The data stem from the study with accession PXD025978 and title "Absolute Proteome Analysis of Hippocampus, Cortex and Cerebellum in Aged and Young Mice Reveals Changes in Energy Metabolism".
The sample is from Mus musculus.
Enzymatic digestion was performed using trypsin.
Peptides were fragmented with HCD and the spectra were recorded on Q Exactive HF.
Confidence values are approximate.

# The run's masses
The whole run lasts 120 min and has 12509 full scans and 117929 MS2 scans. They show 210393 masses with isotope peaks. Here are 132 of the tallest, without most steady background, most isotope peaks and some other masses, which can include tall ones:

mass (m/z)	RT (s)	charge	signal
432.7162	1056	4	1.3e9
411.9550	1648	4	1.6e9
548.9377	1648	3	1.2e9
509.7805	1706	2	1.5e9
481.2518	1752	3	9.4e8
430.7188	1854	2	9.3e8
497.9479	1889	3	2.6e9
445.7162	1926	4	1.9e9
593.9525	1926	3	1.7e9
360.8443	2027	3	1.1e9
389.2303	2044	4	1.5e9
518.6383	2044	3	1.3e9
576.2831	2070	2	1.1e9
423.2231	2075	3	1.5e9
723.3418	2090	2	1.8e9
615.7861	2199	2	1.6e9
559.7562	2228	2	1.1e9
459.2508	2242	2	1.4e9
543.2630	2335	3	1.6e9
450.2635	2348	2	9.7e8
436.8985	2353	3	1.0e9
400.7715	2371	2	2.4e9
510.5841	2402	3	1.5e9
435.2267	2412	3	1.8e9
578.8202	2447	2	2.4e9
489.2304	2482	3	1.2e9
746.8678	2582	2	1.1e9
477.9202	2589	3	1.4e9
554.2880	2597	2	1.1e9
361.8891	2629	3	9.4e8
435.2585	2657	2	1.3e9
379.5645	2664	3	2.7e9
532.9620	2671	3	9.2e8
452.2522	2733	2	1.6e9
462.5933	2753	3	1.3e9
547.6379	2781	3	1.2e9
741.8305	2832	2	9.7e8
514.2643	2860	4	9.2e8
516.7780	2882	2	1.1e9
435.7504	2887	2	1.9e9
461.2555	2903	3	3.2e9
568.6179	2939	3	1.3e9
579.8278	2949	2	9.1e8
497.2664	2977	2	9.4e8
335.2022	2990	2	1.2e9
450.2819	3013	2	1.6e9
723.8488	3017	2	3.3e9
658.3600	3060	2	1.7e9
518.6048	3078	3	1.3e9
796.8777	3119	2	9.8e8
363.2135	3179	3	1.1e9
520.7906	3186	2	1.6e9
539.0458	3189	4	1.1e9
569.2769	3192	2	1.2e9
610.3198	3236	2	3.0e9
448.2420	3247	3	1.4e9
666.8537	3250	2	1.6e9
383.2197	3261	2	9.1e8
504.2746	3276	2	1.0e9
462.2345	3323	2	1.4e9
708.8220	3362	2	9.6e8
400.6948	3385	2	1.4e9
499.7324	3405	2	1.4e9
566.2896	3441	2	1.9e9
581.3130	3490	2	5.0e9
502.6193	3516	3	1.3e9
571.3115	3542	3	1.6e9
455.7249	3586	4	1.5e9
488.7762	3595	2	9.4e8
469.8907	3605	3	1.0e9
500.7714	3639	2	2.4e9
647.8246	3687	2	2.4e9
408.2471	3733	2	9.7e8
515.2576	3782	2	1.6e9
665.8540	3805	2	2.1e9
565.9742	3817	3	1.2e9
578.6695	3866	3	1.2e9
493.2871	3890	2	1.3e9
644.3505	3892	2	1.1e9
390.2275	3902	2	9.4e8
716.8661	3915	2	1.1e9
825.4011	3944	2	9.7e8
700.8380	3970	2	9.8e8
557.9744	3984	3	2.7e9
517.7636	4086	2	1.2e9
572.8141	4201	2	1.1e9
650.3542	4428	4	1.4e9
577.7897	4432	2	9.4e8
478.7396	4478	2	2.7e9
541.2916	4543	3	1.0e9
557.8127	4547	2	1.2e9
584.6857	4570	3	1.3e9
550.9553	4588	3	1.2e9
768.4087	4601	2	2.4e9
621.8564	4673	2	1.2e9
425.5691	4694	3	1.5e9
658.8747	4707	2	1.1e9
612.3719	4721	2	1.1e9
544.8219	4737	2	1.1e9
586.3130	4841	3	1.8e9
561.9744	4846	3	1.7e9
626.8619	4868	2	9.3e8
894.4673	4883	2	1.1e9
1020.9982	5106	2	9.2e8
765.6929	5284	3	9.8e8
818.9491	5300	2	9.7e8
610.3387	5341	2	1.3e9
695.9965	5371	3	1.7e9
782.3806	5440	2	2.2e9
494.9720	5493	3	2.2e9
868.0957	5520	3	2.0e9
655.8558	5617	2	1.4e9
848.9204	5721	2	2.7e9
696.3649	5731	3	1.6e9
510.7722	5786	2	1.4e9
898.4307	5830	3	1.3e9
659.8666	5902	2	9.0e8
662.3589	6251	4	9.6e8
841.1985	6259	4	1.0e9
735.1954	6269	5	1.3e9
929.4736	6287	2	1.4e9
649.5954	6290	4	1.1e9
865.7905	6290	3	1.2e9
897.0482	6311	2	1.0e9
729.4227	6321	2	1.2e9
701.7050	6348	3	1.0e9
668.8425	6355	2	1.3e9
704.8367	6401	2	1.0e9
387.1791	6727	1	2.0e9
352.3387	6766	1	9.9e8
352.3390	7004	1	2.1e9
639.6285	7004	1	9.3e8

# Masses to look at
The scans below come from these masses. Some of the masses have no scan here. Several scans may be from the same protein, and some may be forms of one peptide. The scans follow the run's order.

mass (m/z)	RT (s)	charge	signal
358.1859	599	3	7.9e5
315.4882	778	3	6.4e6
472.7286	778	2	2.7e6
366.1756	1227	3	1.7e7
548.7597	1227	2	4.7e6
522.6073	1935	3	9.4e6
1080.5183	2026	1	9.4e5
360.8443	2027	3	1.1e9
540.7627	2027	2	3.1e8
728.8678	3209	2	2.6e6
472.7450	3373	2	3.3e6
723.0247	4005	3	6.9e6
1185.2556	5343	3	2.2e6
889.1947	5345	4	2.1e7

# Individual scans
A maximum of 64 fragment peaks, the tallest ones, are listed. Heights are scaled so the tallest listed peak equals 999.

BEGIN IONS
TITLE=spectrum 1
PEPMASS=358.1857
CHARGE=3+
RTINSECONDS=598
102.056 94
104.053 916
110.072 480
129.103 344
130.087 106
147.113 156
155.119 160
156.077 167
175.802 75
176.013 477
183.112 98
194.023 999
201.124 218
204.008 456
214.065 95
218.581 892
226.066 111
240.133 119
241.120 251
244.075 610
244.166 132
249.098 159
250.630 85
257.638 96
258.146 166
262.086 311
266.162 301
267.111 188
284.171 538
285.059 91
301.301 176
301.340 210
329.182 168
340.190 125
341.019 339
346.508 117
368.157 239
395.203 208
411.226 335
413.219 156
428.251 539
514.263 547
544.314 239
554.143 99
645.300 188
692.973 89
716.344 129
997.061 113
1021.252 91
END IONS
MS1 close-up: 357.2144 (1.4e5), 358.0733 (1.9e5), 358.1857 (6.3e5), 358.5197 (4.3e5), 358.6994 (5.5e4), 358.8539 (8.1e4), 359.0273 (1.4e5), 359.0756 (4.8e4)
Best match: KEVAMTEHK (99%)
Protein: Sodium/potassium-transporting ATPase subunit alpha-3 (Atp1a3, Q6PIC6)
Peak annotations: y1 (147.11), y2 (284.17), y3 (413.22), y4 (514.26), y4²⁺ (257.64), y5 (645.30), y6 (716.34), b2 (258.15), b4 (428.25), y1-H2O (129.10), y1-NH3 (130.09), y2-H2O (266.16), y3-H2O (395.20), b2-H2O (240.13), b2-NH3 (241.12), b3-NH3 (340.19), b4-NH3 (411.23), int. TEH (368.16), Imm-E (102.06), Imm-M (104.05), Imm-H (110.07)

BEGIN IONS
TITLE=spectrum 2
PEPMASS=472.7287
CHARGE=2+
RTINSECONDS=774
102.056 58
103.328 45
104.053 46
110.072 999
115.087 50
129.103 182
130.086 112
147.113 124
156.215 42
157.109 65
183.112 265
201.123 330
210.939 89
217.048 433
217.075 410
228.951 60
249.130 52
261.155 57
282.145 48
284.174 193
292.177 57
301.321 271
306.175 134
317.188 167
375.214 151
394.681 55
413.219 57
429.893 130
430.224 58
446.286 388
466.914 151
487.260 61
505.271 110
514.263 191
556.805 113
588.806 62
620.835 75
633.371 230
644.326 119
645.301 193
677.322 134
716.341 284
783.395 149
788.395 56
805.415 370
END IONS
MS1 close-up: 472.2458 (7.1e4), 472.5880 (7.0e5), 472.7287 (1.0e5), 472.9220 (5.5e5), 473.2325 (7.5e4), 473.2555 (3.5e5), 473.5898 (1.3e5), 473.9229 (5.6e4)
Against scan 1, the neutral mass is about 128.09 Da lighter. Recurring here: that scan's y1, y2, y3, y4, y5 and y6.
Best match: EVAMTEHK (99%)
Protein: Sodium/potassium-transporting ATPase subunit alpha-3 (Atp1a3, Q6PIC6)
Peak annotations: y1 (147.11), y2 (284.17), y3 (413.22), y4 (514.26), y5 (645.30), y6 (716.34), y1-H2O (129.10), y1-NH3 (130.09), b3-H2O (282.15), a1 (102.06), a2 (201.12), Imm-M (104.05), Imm-H (110.07)

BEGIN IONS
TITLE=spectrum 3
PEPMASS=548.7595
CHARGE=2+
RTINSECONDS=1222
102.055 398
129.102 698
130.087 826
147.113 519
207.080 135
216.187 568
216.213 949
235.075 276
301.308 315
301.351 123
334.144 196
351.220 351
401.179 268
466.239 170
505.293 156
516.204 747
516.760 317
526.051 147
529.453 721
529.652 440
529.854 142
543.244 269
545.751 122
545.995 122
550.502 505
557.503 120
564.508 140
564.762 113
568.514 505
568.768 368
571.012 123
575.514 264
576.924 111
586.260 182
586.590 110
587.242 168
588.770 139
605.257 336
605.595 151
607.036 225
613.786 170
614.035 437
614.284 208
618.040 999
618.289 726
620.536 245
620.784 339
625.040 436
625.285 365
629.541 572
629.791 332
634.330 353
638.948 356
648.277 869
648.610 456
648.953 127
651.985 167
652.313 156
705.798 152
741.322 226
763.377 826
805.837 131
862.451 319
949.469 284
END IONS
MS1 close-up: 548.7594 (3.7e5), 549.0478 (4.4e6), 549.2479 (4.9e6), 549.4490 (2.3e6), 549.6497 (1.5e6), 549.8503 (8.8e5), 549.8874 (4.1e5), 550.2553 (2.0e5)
Best match: M(ox)SVEEVCRK (99%)
Protein: Sodium/potassium-transporting ATPase subunit alpha-3 (Atp1a3, Q6PIC6)
Peak annotations: y1 (147.11), y4 (505.29), y5 (634.33), y6 (763.38), y7 (862.45), b2 (235.08), b3 (334.14), y1-H2O (129.10), y1-NH3 (130.09), y8-H2O²⁺ (466.24), a2 (207.08), p-CH4SO²⁺ (516.76), Imm-E (102.06)

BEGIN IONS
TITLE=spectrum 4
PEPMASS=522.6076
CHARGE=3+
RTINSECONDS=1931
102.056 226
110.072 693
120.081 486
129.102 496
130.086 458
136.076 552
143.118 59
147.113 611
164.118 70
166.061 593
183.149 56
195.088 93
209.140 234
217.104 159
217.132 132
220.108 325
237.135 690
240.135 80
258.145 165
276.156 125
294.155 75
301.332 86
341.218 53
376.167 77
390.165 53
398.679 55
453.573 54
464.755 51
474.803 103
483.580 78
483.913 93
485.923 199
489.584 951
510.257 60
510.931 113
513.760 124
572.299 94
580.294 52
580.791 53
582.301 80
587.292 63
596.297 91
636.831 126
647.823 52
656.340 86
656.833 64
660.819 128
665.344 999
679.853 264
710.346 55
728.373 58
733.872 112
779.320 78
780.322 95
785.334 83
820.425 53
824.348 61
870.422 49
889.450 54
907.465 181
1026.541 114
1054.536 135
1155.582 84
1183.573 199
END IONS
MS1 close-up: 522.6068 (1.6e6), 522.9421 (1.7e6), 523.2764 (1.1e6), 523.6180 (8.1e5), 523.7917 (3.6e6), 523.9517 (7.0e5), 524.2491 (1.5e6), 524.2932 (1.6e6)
Best match: VHGLYRTTGASFEK (99%)
Protein: Secretory carrier-associated membrane protein 1 (Scamp1, Q8K021)
Peak annotations: y1 (147.11), y2 (276.16), y4 (510.26), y10²⁺ (580.29), y11²⁺ (636.83), y12²⁺ (665.34), y13²⁺ (733.87), y13³⁺ (489.58), b2 (237.14), b3 (294.16), b8²⁺ (464.76), b11²⁺ (572.30), b13²⁺ (710.35), y1-H2O (129.10), y1-NH3 (130.09), y2-H2O (258.15), y12-H2O²⁺ (656.34), y12-NH3²⁺ (656.83), a2 (209.14), int. HG (195.09), Imm-E (102.06), Imm-H (110.07), Imm-F (120.08), Imm-Y (136.08), y10²⁺ 13C (580.79)

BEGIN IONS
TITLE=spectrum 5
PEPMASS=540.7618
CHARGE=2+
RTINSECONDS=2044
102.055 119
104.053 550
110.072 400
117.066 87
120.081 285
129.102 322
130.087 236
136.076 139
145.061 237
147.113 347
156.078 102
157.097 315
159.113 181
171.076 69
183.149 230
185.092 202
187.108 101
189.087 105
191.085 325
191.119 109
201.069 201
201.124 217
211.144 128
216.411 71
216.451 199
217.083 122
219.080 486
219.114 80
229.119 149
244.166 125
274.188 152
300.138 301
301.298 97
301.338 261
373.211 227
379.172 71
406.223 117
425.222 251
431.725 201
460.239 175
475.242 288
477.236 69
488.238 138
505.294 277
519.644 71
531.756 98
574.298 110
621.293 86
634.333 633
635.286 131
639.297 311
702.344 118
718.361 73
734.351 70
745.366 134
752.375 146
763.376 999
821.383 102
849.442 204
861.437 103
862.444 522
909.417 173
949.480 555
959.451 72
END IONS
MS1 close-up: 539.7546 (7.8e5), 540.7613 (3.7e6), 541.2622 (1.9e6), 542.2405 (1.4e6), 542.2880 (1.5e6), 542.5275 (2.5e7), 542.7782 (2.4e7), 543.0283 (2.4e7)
Against scan 3, the neutral mass is about 16.00 Da lighter. Recurring here: that scan's y1, y4, y5, y6 and y7. Shifted by that mass: scan 3's b2 to 219.08.
Best match: MSVEEVCRK (99%)
Protein: Sodium/potassium-transporting ATPase subunit alpha-3 (Atp1a3, Q6PIC6)
Peak annotations: y1 (147.11), y3 (406.22), y4 (505.29), y5 (634.33), y6 (763.38), y7 (862.44), y7²⁺ (431.73), y8 (949.48), y8²⁺ (475.24), b2 (219.08), y1-H2O (129.10), y1-NH3 (130.09), y6-H2O (745.37), b2-H2O (201.07), b3-H2O (300.14), a2 (191.09), p-H2O²⁺ (531.76), int. SV-CO (159.11), int. SV (187.11), int. VE-CO (201.12), int. VE (229.12), Imm-E (102.06), Imm-M (104.05)

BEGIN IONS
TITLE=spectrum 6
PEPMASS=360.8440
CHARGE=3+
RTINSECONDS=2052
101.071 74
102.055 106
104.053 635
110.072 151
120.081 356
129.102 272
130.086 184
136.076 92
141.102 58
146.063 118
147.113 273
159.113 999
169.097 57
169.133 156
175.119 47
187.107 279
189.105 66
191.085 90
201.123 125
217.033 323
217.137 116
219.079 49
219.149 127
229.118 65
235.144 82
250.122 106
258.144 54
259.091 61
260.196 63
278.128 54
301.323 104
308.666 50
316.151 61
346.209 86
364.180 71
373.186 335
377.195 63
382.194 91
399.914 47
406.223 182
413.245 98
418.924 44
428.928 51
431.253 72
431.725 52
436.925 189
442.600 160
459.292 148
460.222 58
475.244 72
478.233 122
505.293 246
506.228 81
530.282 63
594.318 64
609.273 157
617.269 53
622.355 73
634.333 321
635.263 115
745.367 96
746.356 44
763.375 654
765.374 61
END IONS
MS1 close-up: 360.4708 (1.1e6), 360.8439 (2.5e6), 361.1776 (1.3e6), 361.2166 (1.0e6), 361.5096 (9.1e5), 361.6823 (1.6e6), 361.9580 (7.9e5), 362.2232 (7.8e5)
The same neutral mass as scan 5, in a different charge state and at about the same time. Shared peaks include that scan's b2, y1, y3, y4, y5, y6, y7²⁺ and y8²⁺.
Best match: MSVEEVCRK (99%)
Protein: Sodium/potassium-transporting ATPase subunit alpha-3 (Atp1a3, Q6PIC6)
Peak annotations: y1 (147.11), y3 (406.22), y4 (505.29), y5 (634.33), y6 (763.38), y6²⁺ (382.19), y7²⁺ (431.73), y8²⁺ (475.24), b2 (219.08), y1-H2O (129.10), y1-NH3 (130.09), y5-H2O²⁺ (308.67), y6-H2O (745.37), y6-NH3 (746.36), y6-H2O²⁺ (373.19), a2 (191.09), int. SVE (316.15), Imm-E (102.06), Imm-M (104.05)

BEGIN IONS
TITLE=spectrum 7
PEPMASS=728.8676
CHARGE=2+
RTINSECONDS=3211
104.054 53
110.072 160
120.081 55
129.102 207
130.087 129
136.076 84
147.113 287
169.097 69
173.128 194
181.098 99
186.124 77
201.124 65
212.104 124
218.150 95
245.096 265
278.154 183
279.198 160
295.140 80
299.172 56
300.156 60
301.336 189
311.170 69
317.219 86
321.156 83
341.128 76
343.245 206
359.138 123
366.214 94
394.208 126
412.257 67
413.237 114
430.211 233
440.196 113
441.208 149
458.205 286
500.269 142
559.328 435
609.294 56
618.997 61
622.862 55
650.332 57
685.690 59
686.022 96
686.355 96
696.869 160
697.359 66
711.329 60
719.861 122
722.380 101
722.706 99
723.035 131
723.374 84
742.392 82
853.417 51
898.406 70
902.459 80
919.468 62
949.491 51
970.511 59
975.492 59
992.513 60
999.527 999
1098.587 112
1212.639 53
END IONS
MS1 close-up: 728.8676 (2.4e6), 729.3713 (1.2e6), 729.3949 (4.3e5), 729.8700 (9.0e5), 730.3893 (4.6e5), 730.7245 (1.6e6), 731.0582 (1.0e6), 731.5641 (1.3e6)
Best match: M(ox)PNVPNTQPAIMK (90%); MP(ox)NVPNTQPAIMK (5%)
These differ only in where the modification sits.
Protein: Secretory carrier-associated membrane protein 1 (Scamp1, Q8K021)
Peak annotations under the best match: y1 (147.11), y2 (278.15), y5 (559.33), y9 (999.53), y9²⁺ (500.27), y10 (1098.59), y11 (1212.64), b2 (245.10), b3 (359.14), b4 (458.21), b8 (898.41), y1-H2O (129.10), y1-NH3 (130.09), b2-CH4SO (181.10), b3-CH4SO (295.14), b3-H2O (341.13), b4-CH4SO (394.21), b4-H2O (440.20), a4 (430.21), p-CH4SO²⁺ (696.87), p-H2O²⁺ (719.86), int. PA (169.10), int. PN (212.10), int. PNV (311.17), int. PNTQ (441.21), int. PNTQPA (609.29), Imm-M (104.05)

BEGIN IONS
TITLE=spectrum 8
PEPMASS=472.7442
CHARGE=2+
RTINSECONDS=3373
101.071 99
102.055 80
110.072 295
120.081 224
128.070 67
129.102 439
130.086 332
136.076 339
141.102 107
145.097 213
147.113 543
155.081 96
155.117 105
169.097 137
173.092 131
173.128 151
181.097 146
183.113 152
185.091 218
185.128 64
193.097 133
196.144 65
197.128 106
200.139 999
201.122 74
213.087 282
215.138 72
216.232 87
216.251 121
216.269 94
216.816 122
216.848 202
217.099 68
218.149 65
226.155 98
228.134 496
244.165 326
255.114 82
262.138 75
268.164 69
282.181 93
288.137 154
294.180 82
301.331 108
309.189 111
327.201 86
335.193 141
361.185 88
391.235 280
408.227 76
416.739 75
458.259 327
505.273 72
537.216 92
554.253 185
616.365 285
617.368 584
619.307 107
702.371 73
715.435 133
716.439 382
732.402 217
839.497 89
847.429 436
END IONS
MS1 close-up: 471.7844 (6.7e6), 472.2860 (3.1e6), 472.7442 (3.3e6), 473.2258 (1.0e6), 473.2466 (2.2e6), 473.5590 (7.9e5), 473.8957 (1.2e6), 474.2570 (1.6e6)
Best match: PDLNNPFK (99%)
Protein: Secretory carrier-associated membrane protein 1 (Scamp1, Q8K021)
Peak annotations: y1 (147.11), y2 (294.18), y3 (391.24), y4 (505.27), y6 (732.40), y7 (847.43), b2 (213.09), b5 (554.25), y1-H2O (129.10), y1-NH3 (130.09), a2 (185.09), Imm-F (120.08)

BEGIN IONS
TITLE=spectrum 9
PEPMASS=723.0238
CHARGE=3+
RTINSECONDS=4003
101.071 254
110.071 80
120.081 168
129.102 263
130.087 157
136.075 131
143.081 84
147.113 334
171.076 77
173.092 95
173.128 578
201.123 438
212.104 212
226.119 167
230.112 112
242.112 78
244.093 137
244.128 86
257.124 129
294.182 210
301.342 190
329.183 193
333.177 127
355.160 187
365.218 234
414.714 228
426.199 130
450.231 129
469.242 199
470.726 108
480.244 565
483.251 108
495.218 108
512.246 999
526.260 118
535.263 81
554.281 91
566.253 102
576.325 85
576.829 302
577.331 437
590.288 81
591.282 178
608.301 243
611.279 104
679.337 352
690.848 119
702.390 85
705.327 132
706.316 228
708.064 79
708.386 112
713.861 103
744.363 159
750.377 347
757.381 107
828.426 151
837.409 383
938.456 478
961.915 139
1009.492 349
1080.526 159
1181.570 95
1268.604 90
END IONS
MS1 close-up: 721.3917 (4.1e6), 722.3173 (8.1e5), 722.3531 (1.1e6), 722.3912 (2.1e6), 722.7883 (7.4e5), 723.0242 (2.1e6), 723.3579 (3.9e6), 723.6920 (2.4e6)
Best match: TVQTAAANAASTAATSAAQN(deam)AFK (99%)
Protein: Secretory carrier-associated membrane protein 1 (Scamp1, Q8K021)
Peak annotations: y1 (147.11), y2 (294.18), y3 (365.22), y4 (480.24), y5 (608.30), y6 (679.34), y7 (750.38), y8 (837.41), y9 (938.46), y10 (1009.49), y11 (1080.53), y12 (1181.57), y13 (1268.60), b2 (201.12), b3 (329.18), b8 (757.38), b9 (828.43), y1-H2O (129.10), y1-NH3 (130.09), b5-H2O (483.25), a2 (173.13), int. AA (143.08), int. TA (173.09), int. QT-H2O (212.10), int. TAA-H2O (226.12), int. QT (230.11), int. QN(deam) (244.09), int. TAA (244.13), int. AAN (257.12), Imm-Q (101.07), Imm-F (120.08)

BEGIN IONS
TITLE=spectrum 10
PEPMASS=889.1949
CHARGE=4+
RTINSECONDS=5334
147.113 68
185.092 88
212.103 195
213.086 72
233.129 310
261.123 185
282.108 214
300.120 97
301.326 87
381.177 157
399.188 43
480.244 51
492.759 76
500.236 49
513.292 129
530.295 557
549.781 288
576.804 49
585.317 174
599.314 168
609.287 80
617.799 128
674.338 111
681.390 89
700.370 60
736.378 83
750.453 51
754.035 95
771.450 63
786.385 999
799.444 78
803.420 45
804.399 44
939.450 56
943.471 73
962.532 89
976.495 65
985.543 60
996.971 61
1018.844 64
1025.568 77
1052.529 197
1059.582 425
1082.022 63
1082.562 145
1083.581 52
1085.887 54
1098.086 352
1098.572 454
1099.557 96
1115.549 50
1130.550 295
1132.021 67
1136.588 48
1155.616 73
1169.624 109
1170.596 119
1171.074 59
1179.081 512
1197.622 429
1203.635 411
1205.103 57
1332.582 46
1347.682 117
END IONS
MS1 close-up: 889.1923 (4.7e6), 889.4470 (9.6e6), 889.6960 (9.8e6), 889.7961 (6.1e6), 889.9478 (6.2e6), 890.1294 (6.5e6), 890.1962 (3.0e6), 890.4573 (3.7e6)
Best match: DPSVTQVTRNVPPGLDEYNPFSDSRTPPPGSVK (90%)
Protein: Secretory carrier-associated membrane protein 1 (Scamp1, Q8K021)
Peak annotations: y1 (147.11), y7 (681.39), y10 (1025.57), y10²⁺ (513.29), y14²⁺ (736.38), y17²⁺ (939.45), y18²⁺ (996.97), y20²⁺ (1082.02), y21²⁺ (1130.55), y21³⁺ (754.04), y22²⁺ (1179.08), y22³⁺ (786.39), y28³⁺ (1018.84), y29³⁺ (1052.53), b2 (213.09), b3 (300.12), b4 (399.19), b5 (500.24), b9²⁺ (492.76), b10²⁺ (549.78), b11 (1197.62), b11²⁺ (599.31), b3-H2O (282.11), b4-H2O (381.18), a2 (185.09), a11 (1169.62), int. NP (212.10), int. PPGLD (480.24), int. PPGLDE (609.29)

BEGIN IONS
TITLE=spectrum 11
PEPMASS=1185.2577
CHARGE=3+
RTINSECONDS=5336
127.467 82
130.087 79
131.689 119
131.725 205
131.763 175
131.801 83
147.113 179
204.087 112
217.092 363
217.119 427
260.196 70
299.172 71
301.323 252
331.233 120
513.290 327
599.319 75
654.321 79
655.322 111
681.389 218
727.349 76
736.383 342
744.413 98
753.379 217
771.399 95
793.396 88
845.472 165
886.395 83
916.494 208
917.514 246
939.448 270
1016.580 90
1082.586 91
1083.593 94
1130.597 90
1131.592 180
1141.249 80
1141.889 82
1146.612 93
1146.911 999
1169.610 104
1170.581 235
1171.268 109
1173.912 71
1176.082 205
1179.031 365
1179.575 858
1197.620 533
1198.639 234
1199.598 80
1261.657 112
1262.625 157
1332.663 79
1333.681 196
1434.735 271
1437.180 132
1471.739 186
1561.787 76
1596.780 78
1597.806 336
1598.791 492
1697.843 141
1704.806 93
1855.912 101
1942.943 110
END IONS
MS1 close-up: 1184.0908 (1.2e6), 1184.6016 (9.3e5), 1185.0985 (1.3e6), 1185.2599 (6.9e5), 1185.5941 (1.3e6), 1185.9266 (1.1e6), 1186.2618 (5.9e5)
Same neutral mass as scan 10, at another charge and at about the same time. The peaks in common include scan 10's b11, b11²⁺, y1, y7, y10²⁺, y14²⁺ and y17²⁺.
Best match: DPSVTQVTRNVPPGLDEYNPFSDSRTPPPGSVK (90%)
Protein: Secretory carrier-associated membrane protein 1 (Scamp1, Q8K021)
Peak annotations: y1 (147.11), y7 (681.39), y10²⁺ (513.29), y14 (1471.74), y14²⁺ (736.38), y15²⁺ (793.40), y17²⁺ (939.45), y32³⁺ (1146.91), b7 (727.35), b11 (1197.62), b11²⁺ (599.32), b26²⁺ (1437.18), y1-NH3 (130.09), y22-NH3²⁺ (1170.58), p-NH3³⁺ (1179.58)
Another precursor seems to contribute: IGQGASGTVYTAMDVATGQEVAIK (2+), giving y2 (260.20), b3 (299.17), y3 (331.23), b9 (771.40), y8 (845.47), y11 (1130.60), y15 (1596.78)

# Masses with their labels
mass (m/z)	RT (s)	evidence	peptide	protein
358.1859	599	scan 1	KEVAMTEHK	Atp1a3
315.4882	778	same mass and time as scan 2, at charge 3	EVAMTEHK	Atp1a3
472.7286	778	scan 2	EVAMTEHK	Atp1a3
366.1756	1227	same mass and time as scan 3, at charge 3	M(ox)SVEEVCRK	Atp1a3
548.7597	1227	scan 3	M(ox)SVEEVCRK	Atp1a3
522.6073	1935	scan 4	VHGLYRTTGASFEK	Scamp1
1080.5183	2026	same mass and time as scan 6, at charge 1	MSVEEVCRK	Atp1a3
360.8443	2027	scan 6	MSVEEVCRK	Atp1a3
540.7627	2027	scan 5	MSVEEVCRK	Atp1a3
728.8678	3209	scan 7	M(ox)PNVPNTQPAIMK (site uncertain)	Scamp1
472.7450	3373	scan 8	PDLNNPFK	Scamp1
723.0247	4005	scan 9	TVQTAAANAASTAATSAAQN(deam)AFK	Scamp1
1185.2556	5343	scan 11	DPSVTQVTRNVPPGLDEYNPFSDSRTPPPGSVK	Scamp1
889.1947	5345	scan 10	DPSVTQVTRNVPPGLDEYNPFSDSRTPPPGSVK	Scamp1

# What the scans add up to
- Scans 1, 2, 3, 5 and 6: 3 peptides of Sodium/potassium-transporting ATPase subunit alpha-3 (Atp1a3, Q6PIC6). These scans cover residues 27-44 of its 1013 residues.
- Scans 4, 7, 8, 9, 10 and 11: 5 peptides of Secretory carrier-associated membrane protein 1 (Scamp1, Q8K021). These scans cover residues 12-65, 285-298 and 312-334 of its 338 residues.